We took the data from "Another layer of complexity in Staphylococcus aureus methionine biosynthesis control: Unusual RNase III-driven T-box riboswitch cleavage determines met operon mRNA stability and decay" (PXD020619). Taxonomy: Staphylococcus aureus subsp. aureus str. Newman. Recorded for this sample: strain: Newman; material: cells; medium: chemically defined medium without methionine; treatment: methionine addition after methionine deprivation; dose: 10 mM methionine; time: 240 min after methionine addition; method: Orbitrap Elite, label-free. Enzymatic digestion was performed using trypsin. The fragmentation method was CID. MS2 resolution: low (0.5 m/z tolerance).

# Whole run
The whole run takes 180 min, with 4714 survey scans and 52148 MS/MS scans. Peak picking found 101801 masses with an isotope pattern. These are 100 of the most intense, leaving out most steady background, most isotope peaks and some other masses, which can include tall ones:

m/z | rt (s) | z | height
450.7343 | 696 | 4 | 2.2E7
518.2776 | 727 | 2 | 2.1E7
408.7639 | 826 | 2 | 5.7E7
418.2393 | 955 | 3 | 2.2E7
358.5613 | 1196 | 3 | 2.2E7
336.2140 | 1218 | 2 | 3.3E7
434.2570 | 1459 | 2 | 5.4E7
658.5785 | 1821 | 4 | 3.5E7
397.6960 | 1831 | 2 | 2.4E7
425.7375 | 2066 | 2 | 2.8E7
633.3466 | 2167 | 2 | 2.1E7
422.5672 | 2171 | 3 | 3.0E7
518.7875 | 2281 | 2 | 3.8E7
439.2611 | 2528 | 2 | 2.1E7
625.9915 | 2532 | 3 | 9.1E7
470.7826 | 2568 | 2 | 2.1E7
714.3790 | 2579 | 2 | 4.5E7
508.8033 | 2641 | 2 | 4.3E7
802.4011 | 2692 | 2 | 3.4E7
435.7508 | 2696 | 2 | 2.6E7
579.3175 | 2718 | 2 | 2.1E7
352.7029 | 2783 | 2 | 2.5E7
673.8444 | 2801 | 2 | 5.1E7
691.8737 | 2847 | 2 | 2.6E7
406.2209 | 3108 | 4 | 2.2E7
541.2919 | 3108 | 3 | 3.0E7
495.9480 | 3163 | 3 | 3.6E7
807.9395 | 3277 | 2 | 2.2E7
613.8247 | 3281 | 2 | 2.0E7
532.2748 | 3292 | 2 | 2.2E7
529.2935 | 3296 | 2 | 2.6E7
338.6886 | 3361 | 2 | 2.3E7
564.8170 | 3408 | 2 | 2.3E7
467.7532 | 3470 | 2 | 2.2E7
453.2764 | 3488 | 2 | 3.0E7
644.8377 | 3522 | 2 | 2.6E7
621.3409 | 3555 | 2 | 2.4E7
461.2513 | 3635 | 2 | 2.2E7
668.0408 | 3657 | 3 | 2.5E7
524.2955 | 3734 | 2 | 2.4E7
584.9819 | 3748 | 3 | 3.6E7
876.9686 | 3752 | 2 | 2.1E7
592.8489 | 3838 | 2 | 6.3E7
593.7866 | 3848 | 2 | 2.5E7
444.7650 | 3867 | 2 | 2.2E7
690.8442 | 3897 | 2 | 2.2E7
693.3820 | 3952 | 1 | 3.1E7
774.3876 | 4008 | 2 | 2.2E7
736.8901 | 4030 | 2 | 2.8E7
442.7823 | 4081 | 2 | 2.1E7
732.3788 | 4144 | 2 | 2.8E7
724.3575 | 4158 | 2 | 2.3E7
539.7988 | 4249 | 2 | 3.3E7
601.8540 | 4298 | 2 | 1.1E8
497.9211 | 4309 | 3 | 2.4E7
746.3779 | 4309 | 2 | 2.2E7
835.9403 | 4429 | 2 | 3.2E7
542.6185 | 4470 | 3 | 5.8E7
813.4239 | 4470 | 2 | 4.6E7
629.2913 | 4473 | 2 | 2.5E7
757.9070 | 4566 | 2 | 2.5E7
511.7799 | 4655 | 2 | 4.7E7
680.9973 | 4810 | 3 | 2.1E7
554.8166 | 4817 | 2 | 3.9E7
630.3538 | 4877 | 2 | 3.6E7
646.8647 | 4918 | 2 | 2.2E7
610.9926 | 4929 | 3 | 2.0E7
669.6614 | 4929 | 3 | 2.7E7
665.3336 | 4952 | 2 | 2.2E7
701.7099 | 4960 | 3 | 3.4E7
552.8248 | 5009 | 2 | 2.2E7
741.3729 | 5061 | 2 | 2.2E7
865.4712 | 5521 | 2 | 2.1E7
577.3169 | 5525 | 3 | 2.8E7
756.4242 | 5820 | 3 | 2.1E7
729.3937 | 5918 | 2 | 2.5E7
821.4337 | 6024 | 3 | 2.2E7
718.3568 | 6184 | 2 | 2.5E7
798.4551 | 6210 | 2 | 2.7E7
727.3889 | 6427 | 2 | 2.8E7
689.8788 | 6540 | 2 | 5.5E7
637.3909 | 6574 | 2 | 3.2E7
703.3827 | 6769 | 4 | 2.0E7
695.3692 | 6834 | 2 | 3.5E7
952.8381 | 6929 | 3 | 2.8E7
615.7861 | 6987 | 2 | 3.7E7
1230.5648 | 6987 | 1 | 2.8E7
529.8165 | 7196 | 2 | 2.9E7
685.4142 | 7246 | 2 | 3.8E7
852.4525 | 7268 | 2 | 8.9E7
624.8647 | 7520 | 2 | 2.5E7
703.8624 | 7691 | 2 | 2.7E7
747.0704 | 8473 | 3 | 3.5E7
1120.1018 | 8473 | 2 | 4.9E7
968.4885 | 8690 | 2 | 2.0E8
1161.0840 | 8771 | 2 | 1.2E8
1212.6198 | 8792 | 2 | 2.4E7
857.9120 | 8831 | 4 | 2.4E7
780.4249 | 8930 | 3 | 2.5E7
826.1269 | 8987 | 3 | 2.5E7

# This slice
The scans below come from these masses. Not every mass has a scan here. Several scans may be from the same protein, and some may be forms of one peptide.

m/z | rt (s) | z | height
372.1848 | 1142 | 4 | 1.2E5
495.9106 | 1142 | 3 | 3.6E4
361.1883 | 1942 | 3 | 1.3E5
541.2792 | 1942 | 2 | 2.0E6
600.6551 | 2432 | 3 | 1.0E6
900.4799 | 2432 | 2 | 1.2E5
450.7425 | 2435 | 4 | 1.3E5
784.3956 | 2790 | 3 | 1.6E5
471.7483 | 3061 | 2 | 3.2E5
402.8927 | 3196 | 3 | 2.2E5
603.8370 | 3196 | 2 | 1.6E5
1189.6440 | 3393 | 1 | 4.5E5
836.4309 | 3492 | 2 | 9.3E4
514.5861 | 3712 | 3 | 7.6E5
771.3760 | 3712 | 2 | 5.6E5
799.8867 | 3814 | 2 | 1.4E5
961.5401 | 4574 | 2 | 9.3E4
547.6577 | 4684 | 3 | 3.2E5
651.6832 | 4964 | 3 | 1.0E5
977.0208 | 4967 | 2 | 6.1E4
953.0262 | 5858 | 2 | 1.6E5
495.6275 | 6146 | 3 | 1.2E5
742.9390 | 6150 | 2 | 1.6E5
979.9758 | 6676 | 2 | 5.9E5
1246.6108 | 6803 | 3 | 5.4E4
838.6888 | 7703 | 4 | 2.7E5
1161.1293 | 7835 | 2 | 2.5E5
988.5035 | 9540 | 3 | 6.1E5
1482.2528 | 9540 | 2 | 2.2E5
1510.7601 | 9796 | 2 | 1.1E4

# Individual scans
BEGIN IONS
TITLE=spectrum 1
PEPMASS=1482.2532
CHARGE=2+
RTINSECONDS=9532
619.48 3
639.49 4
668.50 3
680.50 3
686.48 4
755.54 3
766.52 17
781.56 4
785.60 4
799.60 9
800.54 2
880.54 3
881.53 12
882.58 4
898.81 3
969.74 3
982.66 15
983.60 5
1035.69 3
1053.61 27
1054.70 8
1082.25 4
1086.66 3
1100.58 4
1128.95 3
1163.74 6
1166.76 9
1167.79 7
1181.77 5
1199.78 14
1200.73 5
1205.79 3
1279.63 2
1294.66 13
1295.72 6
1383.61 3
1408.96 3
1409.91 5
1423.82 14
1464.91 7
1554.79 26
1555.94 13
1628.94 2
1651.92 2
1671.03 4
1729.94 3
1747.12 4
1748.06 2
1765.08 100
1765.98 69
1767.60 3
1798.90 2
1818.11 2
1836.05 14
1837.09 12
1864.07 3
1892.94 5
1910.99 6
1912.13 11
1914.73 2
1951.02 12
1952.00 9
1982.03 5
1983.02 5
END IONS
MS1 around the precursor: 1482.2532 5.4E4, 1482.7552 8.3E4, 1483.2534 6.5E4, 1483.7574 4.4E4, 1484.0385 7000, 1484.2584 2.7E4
Matched peaks: y5 at 619.48 | y6 at 766.52 | y7 at 881.53 | y8 at 982.66 | y9 at 1053.61 | y10 at 1166.76 | y11 at 1294.66 | y12 at 1423.82 | y13 at 1554.79 | y15 at 1765.08 | y16 at 1836.05 | y17 at 1951.02 | b7 at 686.48 | b8 at 799.60 | b12 at 1199.78 | b14 at 1409.91 | b18 at 1910.99 | b19 at 1982.03 | y9-H2O at 1035.69 | y15-H2O at 1747.12 | y16-H2O at 1818.11 | b7-H2O at 668.50 | b8-H2O at 781.56 | b9-H2O at 880.54 | b12-H2O at 1181.77 | b16-H2O at 1651.92 | b8 13C at 800.54 | y7 13C at 882.58 | y8 13C at 983.60 | y9 13C at 1054.70 | y10 13C at 1167.79 | b12 13C at 1200.73 | y11 13C at 1295.72 | y13 13C at 1555.94 | y15 13C at 1765.98 | y16 13C at 1837.09 | y17 13C at 1952.00 | b19 13C at 1983.02
Putative peptide: VTTAIEAIVDDAPIMEQIATDFLETTR
Reliability: 0.99

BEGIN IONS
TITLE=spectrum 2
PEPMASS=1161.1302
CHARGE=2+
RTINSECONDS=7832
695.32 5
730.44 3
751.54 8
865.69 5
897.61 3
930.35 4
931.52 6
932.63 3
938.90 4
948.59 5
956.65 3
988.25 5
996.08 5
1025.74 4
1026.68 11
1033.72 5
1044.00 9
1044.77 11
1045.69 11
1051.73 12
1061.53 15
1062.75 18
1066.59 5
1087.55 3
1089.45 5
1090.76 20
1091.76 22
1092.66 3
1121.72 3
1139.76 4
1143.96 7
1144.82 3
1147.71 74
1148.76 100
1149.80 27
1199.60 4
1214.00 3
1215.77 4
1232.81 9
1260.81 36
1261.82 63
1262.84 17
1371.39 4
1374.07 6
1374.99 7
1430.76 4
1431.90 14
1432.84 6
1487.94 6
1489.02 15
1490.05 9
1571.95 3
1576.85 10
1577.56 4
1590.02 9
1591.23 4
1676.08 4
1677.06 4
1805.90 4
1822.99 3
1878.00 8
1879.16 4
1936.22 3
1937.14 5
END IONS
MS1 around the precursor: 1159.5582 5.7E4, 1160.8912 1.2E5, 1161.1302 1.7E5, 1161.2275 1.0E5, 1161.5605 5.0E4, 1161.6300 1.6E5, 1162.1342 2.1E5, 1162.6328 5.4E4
Matched peaks: y7 at 865.69 | y9 at 1090.76 | y10 at 1147.71 | y11 at 1260.81 | y13 at 1430.76 | y14 at 1487.94 | y16 at 1676.08 | b10 at 948.59 | b11 at 1061.53 | b10-NH3 at 931.52 | b11-NH3 at 1044.77 | a11 at 1033.72 | b10-NH3 13C at 932.63 | y16 13C at 1677.06
Putative peptide: LAFISNSTGGILGPQDSYLLVR
Reliability: 0.90

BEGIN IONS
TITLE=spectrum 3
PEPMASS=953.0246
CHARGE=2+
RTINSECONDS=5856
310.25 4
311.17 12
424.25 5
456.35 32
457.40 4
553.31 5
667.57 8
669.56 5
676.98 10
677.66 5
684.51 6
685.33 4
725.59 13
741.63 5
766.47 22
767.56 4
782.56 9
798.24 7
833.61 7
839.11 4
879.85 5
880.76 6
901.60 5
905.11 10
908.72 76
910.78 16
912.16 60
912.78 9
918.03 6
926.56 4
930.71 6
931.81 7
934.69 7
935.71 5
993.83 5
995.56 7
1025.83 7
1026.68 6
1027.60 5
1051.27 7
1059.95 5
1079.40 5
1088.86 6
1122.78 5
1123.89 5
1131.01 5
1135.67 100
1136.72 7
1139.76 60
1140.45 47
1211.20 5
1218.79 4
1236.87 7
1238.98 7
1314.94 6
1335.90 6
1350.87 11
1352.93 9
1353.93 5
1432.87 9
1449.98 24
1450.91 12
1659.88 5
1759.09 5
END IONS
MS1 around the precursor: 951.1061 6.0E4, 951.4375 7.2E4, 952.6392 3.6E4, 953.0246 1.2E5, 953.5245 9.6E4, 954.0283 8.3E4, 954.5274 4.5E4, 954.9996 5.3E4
Matched peaks: y4 at 456.35 | y6 at 669.56 | y7 at 782.56 | y8 at 910.78 | y9 at 1025.83 | y10 at 1139.76 | y11 at 1238.98 | y12 at 1352.93 | y12^2 at 676.98 | y13^2 at 741.63 | y14^2 at 798.24 | y15^2 at 833.61 | b3 at 311.17 | b4 at 424.25 | b5 at 553.31 | b6 at 667.57 | b7 at 766.47 | b9 at 995.56 | b11 at 1236.87 | b12 at 1350.87 | b13 at 1449.98 | b13^2 at 725.59 | b15 at 1659.88 | b16 at 1759.09 | y10-NH3 at 1122.78 | y12-NH3 at 1335.90 | b11-H2O at 1218.79 | b13-NH3 at 1432.87 | y4 13C at 457.40 | b7 13C at 767.56 | y12 13C at 1353.93 | b13 13C at 1450.91
Putative peptide: [Gln->pyro-Glu]-QQALENVNDKLNVPLVK
Reliability: 0.99

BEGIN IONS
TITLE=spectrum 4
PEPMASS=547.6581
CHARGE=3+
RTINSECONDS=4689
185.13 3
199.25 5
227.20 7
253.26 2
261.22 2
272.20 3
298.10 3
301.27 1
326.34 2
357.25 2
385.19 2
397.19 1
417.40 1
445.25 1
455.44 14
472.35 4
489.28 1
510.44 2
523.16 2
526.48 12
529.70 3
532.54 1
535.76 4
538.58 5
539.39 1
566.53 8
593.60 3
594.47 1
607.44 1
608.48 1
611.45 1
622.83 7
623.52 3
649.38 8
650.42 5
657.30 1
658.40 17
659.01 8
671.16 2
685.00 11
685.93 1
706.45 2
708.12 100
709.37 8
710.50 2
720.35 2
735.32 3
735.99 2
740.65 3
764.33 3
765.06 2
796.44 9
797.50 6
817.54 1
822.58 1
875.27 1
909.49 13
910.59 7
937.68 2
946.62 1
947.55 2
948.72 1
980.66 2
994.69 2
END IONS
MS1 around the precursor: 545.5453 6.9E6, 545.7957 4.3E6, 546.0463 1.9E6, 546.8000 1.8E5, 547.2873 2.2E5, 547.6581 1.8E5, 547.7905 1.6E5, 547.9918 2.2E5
Matched peaks: y10^2 at 566.53 | y11^2 at 622.83 | y12^2 at 658.40 | y13^2 at 708.12 | b2 at 227.20
Putative peptide: LLVALSNNLDKAEIK
Reliability: 0.90

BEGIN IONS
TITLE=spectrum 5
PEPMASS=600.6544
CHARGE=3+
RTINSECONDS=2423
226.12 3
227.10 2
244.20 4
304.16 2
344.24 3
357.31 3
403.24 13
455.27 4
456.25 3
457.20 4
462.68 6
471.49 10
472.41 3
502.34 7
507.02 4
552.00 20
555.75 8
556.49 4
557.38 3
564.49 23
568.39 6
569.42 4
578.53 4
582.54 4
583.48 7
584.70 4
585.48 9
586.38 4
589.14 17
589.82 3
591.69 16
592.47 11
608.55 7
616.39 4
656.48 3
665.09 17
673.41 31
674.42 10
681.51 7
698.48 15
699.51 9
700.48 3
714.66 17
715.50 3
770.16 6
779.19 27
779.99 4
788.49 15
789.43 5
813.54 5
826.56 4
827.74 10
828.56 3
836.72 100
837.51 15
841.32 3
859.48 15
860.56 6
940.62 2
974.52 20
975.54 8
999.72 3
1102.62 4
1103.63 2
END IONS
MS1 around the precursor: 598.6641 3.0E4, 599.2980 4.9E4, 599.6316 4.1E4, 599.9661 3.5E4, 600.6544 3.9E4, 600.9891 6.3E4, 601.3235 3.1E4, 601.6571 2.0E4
Matched peaks: y2 at 304.16 | y3 at 403.24 | y4 at 502.34 | y5 at 616.39 | y6 at 673.41 | y7 at 788.49 | y8 at 859.48 | y9 at 974.52 | y10 at 1102.62 | y10^2 at 552.00 | y11^2 at 608.55 | y12^2 at 665.09 | y13^2 at 714.66 | y14^2 at 779.19 | y15^2 at 836.72 | b2 at 244.20 | b5 at 585.48 | b6 at 698.48 | b7 at 826.56 | b8^2 at 471.49 | b9^2 at 507.02 | b10^2 at 564.49 | b15^2 at 813.54 | b4-NH3 at 455.27 | b5-NH3 at 568.39 | b6-NH3 at 681.51 | b5 13C at 586.38 | y6 13C at 674.42 | y7 13C at 789.43 | y8 13C at 860.56 | y9 13C at 975.54 | y10 13C at 1103.63
Putative peptide: KDEVIIKDADGNVVER
Reliability: 0.99

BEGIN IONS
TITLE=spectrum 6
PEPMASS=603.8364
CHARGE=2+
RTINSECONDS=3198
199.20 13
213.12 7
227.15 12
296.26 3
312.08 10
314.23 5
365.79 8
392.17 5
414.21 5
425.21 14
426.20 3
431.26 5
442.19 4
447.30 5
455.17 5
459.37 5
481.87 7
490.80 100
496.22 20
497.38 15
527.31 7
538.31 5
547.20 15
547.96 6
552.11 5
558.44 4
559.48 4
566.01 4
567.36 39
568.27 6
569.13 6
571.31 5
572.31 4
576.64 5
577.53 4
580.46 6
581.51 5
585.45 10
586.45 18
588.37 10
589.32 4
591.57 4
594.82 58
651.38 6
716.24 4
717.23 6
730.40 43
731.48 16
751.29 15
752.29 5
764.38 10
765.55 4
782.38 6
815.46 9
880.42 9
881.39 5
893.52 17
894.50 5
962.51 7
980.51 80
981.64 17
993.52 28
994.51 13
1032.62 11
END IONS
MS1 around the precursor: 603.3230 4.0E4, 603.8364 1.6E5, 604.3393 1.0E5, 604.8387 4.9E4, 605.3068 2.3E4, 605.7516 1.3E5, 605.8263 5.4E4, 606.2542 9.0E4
Matched peaks: y2 at 312.08 | y3 at 425.21 | y4 at 496.22 | y5 at 567.36 | y6 at 730.40 | y6^2 at 365.79 | y7 at 893.52 | y7^2 at 447.30 | y8 at 980.51 | y8^2 at 490.80 | y9^2 at 547.20 | b2 at 227.15 | b3 at 314.23 | b7 at 782.38 | b9 at 1032.62 | y8-H2O at 962.51 | b3-H2O at 296.26 | b4-H2O at 459.37 | b7-H2O at 764.38 | a2 at 199.20 | prec-H2O^2 at 594.82 | y3 13C at 426.20 | y5 13C at 568.27 | y6 13C at 731.48 | b7-H2O 13C at 765.55 | y7 13C at 894.50 | y8 13C at 981.64
Putative peptide: LISYYAALHR
Reliability: 0.99

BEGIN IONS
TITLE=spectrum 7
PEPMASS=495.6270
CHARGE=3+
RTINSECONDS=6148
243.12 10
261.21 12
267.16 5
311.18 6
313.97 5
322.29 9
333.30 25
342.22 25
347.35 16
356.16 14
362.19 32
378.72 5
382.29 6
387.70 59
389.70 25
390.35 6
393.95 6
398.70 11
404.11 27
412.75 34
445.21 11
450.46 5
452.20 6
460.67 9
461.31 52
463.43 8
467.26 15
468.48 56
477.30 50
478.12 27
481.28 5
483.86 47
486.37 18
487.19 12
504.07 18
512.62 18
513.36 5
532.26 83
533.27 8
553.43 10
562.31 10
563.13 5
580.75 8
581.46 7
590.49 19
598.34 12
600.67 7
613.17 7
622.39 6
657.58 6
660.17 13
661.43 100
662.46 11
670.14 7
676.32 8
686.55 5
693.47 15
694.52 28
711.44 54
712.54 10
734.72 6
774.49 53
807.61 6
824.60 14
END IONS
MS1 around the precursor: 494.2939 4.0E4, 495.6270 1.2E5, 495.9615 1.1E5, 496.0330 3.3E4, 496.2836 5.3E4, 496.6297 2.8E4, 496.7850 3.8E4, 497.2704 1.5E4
Matched peaks: y2 at 261.21 | y3 at 362.19 | y4 at 461.31 | y5 at 532.26 | y6 at 661.43 | y7 at 774.49 | y7^2 at 387.70 | y11^2 at 622.39 | b5 at 598.34 | b6 at 711.44 | b6^2 at 356.16 | b7 at 824.60 | b7^2 at 412.75 | b8^2 at 477.30 | b10^2 at 562.31 | b4-H2O at 467.26 | b6-H2O at 693.47 | b6-H2O^2 at 347.35 | b8-H2O^2 at 468.48 | b10-H2O^2 at 553.43 | a3 at 342.22 | y2-H2O or b4^2 at 243.12 | y5 13C at 533.27 | y6 13C at 662.46 | b6 13C at 712.54
Putative peptide: QLKDIILEAVTNK
Reliability: 0.99

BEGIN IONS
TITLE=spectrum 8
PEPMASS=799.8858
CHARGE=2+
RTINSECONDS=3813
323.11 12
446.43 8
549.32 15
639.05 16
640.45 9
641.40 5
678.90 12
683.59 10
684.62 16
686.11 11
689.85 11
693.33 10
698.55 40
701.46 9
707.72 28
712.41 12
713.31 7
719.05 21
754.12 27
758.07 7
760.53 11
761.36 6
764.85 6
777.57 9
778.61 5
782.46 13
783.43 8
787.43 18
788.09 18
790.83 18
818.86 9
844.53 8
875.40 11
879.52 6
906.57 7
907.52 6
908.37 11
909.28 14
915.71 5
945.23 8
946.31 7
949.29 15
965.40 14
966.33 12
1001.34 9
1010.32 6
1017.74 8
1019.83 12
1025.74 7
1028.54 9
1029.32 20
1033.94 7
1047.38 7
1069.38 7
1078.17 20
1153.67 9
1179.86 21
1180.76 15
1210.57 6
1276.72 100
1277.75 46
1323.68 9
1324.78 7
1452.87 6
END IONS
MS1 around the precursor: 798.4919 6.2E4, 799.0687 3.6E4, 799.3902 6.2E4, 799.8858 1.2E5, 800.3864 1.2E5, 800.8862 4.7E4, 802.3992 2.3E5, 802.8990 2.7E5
Matched peaks: y4 at 446.43 | y8 at 906.57 | y9 at 1019.83 | y10 at 1179.86 | y11 at 1276.72 | y11^2 at 639.05 | y12^2 at 707.72 | b3 at 323.11 | b6 at 693.33 | b10 at 1153.67 | b11 at 1210.57 | b12 at 1323.68 | b13 at 1452.87 | y12-H2O^2 at 698.55 | y10 13C at 1180.76 | y11 13C at 1277.75 | b12 13C at 1324.78
Putative peptide: [Carbamidomethyl]-GAHPC[Carbamidomethyl]IISMEGLEK
Reliability: 0.65

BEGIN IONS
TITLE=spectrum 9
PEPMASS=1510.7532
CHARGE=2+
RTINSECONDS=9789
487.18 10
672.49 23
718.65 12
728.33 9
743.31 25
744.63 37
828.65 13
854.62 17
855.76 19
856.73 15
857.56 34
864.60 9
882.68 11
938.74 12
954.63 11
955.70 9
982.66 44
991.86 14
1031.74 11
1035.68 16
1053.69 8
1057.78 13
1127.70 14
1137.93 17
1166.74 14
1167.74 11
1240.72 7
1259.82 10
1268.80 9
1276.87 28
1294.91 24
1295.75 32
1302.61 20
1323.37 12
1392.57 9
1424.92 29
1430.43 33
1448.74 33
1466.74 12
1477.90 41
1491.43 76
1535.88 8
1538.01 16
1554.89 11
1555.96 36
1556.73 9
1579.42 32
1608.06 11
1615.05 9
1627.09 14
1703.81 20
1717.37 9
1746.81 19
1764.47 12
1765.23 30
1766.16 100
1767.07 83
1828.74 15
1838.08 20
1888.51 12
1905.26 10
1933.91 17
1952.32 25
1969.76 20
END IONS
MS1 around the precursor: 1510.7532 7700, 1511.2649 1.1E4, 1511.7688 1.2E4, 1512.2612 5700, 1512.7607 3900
Matched peaks: y8 at 982.66 | y9 at 1053.69 | y10 at 1166.74 | y11 at 1294.91 | y13 at 1554.89 | y15 at 1765.23 | b6 at 672.49 | b7 at 743.31 | b14 at 1466.74 | y7-NH3 at 864.60 | y9-H2O at 1035.68 | y11-H2O at 1276.87 | b17-NH3 at 1838.08 | a8 at 828.65
Putative peptide: [Carbamidomethyl]-VTTAIEAIVDDAPIMEQIATDFLETTR
Reliability: 0.40

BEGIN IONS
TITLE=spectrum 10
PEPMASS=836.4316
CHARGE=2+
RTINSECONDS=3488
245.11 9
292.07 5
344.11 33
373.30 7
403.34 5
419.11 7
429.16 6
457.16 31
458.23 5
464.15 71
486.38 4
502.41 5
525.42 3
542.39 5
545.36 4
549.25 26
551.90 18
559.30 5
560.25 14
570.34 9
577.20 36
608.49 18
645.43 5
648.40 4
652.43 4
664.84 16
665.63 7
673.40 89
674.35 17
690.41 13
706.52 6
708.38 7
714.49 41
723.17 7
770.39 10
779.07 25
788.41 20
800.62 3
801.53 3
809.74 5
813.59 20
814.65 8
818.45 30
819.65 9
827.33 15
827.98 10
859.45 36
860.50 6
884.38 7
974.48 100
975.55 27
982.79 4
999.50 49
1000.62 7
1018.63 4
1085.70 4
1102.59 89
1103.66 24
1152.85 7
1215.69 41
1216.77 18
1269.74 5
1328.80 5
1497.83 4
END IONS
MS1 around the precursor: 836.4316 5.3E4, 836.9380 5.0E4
Against scan 5, the neutral mass is about 128.09 Da lighter. Shared peaks include scan 5's y8, y9, y10, y10^2, y11^2, y12^2, y13^2 and y14^2. Shifted by that mass: that scan's b5 to 457.16 (b4 here), b6 to 570.34 (b5 here).
Matched peaks: y3 at 403.34 | y4 at 502.41 | y6 at 673.40 | y7 at 788.41 | y8 at 859.45 | y9 at 974.48 | y10 at 1102.59 | y10^2 at 551.90 | y11 at 1215.69 | y11^2 at 608.49 | y12 at 1328.80 | y12^2 at 664.84 | y13^2 at 714.49 | y14^2 at 779.07 | b2 at 245.11 | b3 at 344.11 | b4 at 457.16 | b5 at 570.34 | b7 at 813.59 | b8 at 884.38 | b9 at 999.50 | b12 at 1269.74 | b14 at 1497.83 | y7-H2O at 770.39 | a4 at 429.16 | a5 at 542.39 | prec-H2O^2 at 827.33 | b4 13C at 458.23 | y6 13C at 674.35 | b7 13C at 814.65 | y8 13C at 860.50 | y9 13C at 975.55 | b9 13C at 1000.62 | y10 13C at 1103.66 | y11 13C at 1216.77
Putative peptide: DEVIIKDADGNVVER
Reliability: 0.99

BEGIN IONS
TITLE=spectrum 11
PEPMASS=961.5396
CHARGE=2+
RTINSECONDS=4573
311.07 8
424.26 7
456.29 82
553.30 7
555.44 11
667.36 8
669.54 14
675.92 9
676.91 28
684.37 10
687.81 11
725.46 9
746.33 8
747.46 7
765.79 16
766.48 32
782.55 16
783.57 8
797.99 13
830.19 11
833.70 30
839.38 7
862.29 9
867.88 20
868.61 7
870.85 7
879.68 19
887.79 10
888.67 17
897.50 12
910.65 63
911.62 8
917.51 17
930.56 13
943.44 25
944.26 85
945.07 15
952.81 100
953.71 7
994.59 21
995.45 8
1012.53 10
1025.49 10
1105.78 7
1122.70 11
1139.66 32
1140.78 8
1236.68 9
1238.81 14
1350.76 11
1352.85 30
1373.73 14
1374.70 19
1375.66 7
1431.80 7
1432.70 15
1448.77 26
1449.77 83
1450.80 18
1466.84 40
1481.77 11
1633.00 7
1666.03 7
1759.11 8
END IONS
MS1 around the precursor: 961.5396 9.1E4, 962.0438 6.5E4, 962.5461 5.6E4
Compared with scan 3, this peptide measures about 17.03 Da heavier. The peaks in common include scan 3's y7, y8, y10, y11, y12, y12^2, y14^2 and y15^2. Shifted by that mass: scan 3's b6 to 684.37, b9 to 1012.53, b13 to 1466.84.
Matched peaks: y4 at 456.29 | y5 at 555.44 | y6 at 669.54 | y7 at 782.55 | y8 at 910.65 | y10 at 1139.66 | y11 at 1238.81 | y12 at 1352.85 | y12^2 at 676.91 | y13 at 1481.77 | y14^2 at 797.99 | y15 at 1666.03 | y15^2 at 833.70 | b6 at 684.37 | b8 at 897.50 | b9 at 1012.53 | b13 at 1466.84 | y10-NH3 at 1122.70 | b3-NH3 at 311.07 | b4-NH3 at 424.26 | b5-NH3 at 553.30 | b6-NH3 at 667.36 | b7-NH3 at 766.48 | b9-H2O at 994.59 | b11-NH3 at 1236.68 | b12-NH3 at 1350.76 | b13-H2O at 1448.77 | b13-NH3 at 1449.77 | b16^2 or y16-H2O^2 at 888.67 | prec-H2O^2 at 952.81 | y8 13C at 911.62 | y10 13C at 1140.78 | b13-NH3 13C at 1450.80
Putative peptide: QQALENVNDKLNVPLVK
Reliability: 0.99

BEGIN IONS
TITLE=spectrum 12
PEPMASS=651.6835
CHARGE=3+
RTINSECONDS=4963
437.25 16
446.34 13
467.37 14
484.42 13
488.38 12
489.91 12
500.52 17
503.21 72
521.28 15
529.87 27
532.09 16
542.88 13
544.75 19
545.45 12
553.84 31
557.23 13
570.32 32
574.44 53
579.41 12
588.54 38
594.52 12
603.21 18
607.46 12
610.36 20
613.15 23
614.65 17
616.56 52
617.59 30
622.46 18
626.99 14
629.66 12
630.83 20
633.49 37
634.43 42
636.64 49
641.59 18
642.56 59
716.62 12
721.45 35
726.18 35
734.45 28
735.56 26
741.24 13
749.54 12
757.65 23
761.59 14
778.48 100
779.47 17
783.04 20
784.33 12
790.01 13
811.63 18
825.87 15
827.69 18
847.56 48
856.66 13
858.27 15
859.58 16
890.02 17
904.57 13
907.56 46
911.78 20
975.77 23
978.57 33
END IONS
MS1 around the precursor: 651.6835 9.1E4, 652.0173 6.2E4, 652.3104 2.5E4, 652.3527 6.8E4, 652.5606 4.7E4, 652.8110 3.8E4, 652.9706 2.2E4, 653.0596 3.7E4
Matched peaks: y4 at 446.34 | y5 at 503.21 | y6 at 574.44 | y7 at 721.45 | y8 at 778.48 | y9 at 907.56 | y10 at 978.57 | y10^2 at 489.91 | y11^2 at 553.84 | y12^2 at 610.36 | y16^2 at 856.66 | b4 at 484.42 | b6 at 734.45 | b8^2 at 488.38 | b10^2 at 588.54 | b13^2 at 726.18 | b4-NH3 at 467.37 | b15^2 or y15-H2O^2 at 783.04 | b7 or b16^2 at 847.56 | y8 13C at 779.47
Putative peptide: LKEISYIQAEGFAGGELK
Reliability: 0.99

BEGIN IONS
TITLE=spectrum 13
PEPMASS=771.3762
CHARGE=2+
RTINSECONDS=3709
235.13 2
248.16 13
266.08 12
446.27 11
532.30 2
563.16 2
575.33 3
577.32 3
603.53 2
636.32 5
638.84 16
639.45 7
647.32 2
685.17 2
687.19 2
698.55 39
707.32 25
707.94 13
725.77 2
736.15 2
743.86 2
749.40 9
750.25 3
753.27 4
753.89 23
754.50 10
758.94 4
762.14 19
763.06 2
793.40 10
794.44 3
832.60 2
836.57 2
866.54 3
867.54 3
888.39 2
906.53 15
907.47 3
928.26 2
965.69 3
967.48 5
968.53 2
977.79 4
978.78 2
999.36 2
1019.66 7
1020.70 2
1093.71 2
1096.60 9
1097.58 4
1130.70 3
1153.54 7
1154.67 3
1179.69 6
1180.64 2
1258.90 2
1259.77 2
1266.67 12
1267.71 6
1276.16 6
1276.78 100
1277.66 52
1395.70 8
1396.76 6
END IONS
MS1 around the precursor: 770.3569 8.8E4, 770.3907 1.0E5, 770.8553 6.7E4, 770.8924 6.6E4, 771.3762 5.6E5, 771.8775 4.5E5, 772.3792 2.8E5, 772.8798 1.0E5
Matched peaks: y4 at 446.27 | y5 at 575.33 | y7 at 793.40 | y8 at 906.53 | y9 at 1019.66 | y10 at 1179.69 | y11 at 1276.78 | y11^2 at 638.84 | y12^2 at 707.32 | b3 at 266.08 | b6 at 636.32 | b7 at 749.40 | b8 at 836.57 | b9 at 967.48 | b10 at 1096.60 | b11 at 1153.54 | b11^2 at 577.32 | b12 at 1266.67 | b13 at 1395.70 | b3-H2O at 248.16 | b13^2 or y12-H2O^2 at 698.55 | prec-H2O^2 at 762.14 | b7 13C at 750.25 | y7 13C at 794.44 | y8 13C at 907.47 | b9 13C at 968.53 | y9 13C at 1020.70 | b10 13C at 1097.58 | b11 13C at 1154.67 | y10 13C at 1180.64 | b12 13C at 1267.71 | y11 13C at 1277.66
Putative peptide: GAHPC[Carbamidomethyl]IISMEGLEK
Reliability: 0.99

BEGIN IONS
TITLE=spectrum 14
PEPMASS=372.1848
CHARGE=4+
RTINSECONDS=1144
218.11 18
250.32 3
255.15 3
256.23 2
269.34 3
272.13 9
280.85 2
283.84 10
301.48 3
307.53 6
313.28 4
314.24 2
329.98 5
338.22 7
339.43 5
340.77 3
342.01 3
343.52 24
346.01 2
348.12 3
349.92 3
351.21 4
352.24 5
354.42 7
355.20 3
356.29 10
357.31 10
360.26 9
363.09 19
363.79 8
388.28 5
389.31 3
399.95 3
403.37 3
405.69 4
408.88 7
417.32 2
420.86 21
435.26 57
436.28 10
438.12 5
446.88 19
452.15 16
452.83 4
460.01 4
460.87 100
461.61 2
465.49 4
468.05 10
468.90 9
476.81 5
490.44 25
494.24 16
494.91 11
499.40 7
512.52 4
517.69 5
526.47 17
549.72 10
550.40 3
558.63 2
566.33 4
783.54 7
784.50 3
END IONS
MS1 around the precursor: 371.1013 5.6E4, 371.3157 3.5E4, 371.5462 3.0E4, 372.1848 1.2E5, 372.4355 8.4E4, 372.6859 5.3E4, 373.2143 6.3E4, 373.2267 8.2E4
Matched peaks: y2 at 338.22 | y3 at 435.26 | y3^2 at 218.11 | y4 at 566.33 | y4^2 at 283.84 | y6^2 at 420.86 | y7^2 at 494.24 | b2 at 272.13 | b4 at 499.40 | b6 at 783.54 | b7^2 at 460.87 | b8^2 at 526.47 | y3 13C at 436.28 | b6 13C at 784.50
Putative peptide: DRVQFHHMPYR
Reliability: 0.99

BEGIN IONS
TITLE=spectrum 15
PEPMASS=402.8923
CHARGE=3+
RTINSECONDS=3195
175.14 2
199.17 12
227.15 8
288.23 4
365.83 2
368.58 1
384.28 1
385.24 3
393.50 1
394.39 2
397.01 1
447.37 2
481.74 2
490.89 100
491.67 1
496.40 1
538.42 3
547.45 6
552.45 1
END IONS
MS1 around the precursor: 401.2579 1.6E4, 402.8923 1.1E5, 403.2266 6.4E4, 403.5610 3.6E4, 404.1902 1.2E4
The same neutral mass as scan 6, in a different charge state and at about the same time. Recurring here: that scan's b2, y7^2, y8^2 and y9^2.
Matched peaks: y7^2 at 447.37 | y8^2 at 490.89 | y9^2 at 547.45 | b2 at 227.15 | y9-H2O^2 at 538.42 | a2 at 199.17
Putative peptide: LISYYAALHR
Reliability: 0.99

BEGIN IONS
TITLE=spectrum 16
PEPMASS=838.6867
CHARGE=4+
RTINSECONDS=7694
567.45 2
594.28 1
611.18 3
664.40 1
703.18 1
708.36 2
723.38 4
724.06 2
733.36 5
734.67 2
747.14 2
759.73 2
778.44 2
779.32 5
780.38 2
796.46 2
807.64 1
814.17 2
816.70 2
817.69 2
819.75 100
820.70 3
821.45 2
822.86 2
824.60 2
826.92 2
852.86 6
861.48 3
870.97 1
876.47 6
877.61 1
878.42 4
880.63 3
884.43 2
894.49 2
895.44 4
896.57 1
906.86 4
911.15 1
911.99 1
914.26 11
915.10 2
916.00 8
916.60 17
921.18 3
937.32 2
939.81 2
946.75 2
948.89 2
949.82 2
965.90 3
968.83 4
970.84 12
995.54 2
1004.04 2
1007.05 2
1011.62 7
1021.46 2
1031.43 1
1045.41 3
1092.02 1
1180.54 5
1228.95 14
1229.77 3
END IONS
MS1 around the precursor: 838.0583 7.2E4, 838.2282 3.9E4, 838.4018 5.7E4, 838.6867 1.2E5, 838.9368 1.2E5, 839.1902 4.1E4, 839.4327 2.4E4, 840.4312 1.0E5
Matched peaks: no assignments
Putative peptide: unassigned

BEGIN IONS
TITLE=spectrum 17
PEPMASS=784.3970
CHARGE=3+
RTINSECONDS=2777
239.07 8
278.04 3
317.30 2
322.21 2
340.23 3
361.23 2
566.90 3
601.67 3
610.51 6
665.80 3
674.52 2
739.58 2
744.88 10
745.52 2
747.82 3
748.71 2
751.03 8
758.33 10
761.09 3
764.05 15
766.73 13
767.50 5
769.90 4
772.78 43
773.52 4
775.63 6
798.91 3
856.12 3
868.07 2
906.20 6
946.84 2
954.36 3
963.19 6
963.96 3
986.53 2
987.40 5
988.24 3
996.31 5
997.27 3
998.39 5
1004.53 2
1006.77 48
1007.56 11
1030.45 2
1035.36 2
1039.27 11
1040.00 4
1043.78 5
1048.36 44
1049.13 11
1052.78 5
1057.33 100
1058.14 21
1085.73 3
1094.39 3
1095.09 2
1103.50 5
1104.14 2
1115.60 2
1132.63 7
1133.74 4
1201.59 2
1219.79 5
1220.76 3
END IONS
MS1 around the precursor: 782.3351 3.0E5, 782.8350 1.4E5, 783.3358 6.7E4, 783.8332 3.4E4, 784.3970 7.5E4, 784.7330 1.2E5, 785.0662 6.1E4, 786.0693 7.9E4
Matched peaks: y3 at 361.23 | y13^2 at 674.52 | y17^2 at 906.20 | y18^2 at 963.19 | y19^2 at 1006.77 | y20^2 at 1057.33 | b2 at 239.07 | b3 at 340.23 | b9 at 1004.53 | b19^2 at 996.31 | b20^2 at 1052.78 | y8-H2O at 766.73 | y20-H2O^2 at 1048.36 | y21-H2O^3 at 744.88 | b9-H2O at 986.53
Putative peptide: THTSNTNTFQSPNHGPLGVLTK
Reliability: 0.99

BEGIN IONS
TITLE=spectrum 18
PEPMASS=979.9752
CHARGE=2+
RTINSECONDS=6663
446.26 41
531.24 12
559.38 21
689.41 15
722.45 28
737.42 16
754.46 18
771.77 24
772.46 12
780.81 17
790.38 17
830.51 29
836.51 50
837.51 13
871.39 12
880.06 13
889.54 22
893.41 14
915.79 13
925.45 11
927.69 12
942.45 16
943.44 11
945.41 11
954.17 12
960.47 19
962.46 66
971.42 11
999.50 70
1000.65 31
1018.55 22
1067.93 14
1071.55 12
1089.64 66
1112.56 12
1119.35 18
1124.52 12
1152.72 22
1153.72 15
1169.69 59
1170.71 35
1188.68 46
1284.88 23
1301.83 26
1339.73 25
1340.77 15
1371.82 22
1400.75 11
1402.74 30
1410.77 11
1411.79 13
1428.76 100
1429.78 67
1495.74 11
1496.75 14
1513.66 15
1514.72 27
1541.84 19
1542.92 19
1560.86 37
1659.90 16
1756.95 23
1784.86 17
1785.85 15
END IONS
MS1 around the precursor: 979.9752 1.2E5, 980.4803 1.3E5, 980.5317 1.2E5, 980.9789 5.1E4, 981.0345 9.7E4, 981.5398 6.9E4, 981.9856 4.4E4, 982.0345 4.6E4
Matched peaks: y4 at 446.26 | y5 at 559.38 | y6 at 722.45 | y7 at 836.51 | y8 at 999.50 | y9 at 1112.56 | y10 at 1169.69 | y12 at 1371.82 | y13 at 1428.76 | y14 at 1541.84 | b5 at 531.24 | b8 at 790.38 | b10 at 960.47 | b13 at 1400.75 | b14 at 1513.66 | y13-H2O at 1410.77 | y17-H2O^2 at 927.69 | b10-H2O at 942.45 | b14-H2O at 1495.74 | b14-NH3 at 1496.75 | b17 or y16 at 1784.86 | y7 13C at 837.51 | y8 13C at 1000.65 | y10 13C at 1170.71 | y13 13C at 1429.78 | y14 13C at 1542.92
Putative peptide: SSNEIGSDGLYNYISAIR
Reliability: 0.99

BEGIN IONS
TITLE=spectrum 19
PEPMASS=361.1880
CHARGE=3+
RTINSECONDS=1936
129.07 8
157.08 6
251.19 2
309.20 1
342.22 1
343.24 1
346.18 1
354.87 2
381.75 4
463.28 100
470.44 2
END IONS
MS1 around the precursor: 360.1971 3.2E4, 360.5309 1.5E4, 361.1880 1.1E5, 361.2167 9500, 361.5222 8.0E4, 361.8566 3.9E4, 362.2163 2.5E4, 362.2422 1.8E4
Matched peaks: y6^2 at 381.75 | y7^2 at 463.28 | b2 at 157.08 | a2 or y1-H2O at 129.07
Putative peptide: GVYAHYMLK
Reliability: 0.90

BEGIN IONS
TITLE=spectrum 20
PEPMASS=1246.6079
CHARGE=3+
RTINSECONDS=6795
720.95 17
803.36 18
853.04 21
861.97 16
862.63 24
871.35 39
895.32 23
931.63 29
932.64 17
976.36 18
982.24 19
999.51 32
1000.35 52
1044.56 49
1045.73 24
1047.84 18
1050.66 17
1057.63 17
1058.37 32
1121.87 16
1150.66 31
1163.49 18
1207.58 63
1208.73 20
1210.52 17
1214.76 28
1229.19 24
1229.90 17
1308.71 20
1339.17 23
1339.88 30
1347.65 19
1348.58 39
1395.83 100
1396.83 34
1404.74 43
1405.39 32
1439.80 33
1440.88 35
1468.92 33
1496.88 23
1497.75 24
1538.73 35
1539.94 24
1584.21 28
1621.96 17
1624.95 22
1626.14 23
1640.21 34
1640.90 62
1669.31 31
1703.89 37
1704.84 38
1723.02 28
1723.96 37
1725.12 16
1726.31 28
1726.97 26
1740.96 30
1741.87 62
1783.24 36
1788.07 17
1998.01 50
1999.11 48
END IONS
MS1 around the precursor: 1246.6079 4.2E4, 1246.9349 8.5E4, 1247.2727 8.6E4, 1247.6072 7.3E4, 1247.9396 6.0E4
Matched peaks: y7 at 803.36 | y9 at 1044.56 | y10 at 1207.58 | y11 at 1308.71 | y12 at 1395.83 | y13 at 1496.88 | y14 at 1624.95 | y17 at 1998.01 | y17^2 at 999.51 | b11 at 1210.52 | b14 at 1439.80 | b15 at 1538.73 | b17 at 1740.96 | b17^2 at 871.35 | b19^2 at 976.36 | b20^2 at 1057.63 | b21^2 at 1121.87 | b25^2 at 1347.65 | b30^2 at 1640.21 | y29-H2O^2 at 1621.96 | b17-H2O^2 at 861.97 | y9 13C at 1045.73 | y10 13C at 1208.73 | y12 13C at 1396.83 | b14 13C at 1440.88 | y13 13C at 1497.75 | y14 13C at 1626.14 | y17 13C at 1999.11
Putative peptide: LIHGGHTTDDYTGAVTTPIYQTSTYLQDDIGDLR
Reliability: 0.90

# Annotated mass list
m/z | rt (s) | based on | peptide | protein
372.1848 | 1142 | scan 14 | DRVQFHHMPYR | ansA
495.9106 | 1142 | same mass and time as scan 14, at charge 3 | DRVQFHHMPYR | ansA
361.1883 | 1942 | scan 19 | GVYAHYMLK | glmS
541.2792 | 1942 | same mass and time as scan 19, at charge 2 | GVYAHYMLK | glmS
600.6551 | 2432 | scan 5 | KDEVIIKDADGNVVER | glmS
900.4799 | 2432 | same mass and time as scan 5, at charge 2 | KDEVIIKDADGNVVER | glmS
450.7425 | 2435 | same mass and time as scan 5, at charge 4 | KDEVIIKDADGNVVER | glmS
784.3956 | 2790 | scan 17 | THTSNTNTFQSPNHGPLGVLTK | ansA
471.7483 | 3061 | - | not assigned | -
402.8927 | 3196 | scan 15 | LISYYAALHR | glmS
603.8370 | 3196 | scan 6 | LISYYAALHR | glmS
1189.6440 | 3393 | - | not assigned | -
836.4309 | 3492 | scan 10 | DEVIIKDADGNVVER | glmS
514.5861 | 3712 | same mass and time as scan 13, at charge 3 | GAHPC[Carbamidomethyl]IISMEGLEK | glmS
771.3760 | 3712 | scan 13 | GAHPC[Carbamidomethyl]IISMEGLEK | glmS
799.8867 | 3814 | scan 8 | [Carbamidomethyl]-GAHPC[Carbamidomethyl]IISMEGLEK (uncertain) | glmS, if the peptide is right
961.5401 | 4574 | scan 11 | QQALENVNDKLNVPLVK | ansA
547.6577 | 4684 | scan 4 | LLVALSNNLDKAEIK | ansA
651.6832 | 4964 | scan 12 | LKEISYIQAEGFAGGELK | glmS
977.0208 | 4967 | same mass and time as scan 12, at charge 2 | LKEISYIQAEGFAGGELK | glmS
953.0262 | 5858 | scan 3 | [Gln->pyro-Glu]-QQALENVNDKLNVPLVK | ansA
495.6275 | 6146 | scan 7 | QLKDIILEAVTNK | ansA
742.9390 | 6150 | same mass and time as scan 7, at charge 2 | QLKDIILEAVTNK | ansA
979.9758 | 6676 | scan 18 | SSNEIGSDGLYNYISAIR | ansA
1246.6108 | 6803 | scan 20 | LIHGGHTTDDYTGAVTTPIYQTSTYLQDDIGDLR | metB
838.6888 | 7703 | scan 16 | not assigned | -
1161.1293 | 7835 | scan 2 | LAFISNSTGGILGPQDSYLLVR | metB
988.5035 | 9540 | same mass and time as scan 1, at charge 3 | VTTAIEAIVDDAPIMEQIATDFLETTR | glmS
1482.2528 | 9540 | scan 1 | VTTAIEAIVDDAPIMEQIATDFLETTR | glmS
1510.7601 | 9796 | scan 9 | [Carbamidomethyl]-VTTAIEAIVDDAPIMEQIATDFLETTR (only a guess) | glmS, if the peptide is right

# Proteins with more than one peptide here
- Scans 1, 5, 6, 10, 12, 13, 15 and 19: 7 peptides of Glutamine--fructose-6-phosphate aminotransferase [isomerizing] (glmS, P64227). These scans cover residues 217-232, 247-255, 436-462, 483-500, 537-550 and 575-584 of its 601 residues. Scans 8 and 9 may belong here too.
- Scans 2 and 20: 2 peptides of Cystathionine gamma-synthase (metB, A0A0H3K724). These scans cover residues 7-40 and 220-241 of its 380 residues.
- Scans 3, 4, 7, 11, 14, 17 and 18: 6 peptides of asparaginase (ansA, A0A0H3KCT5). These scans cover residues 64-76, 115-132, 161-210 and 303-317 of its 322 residues.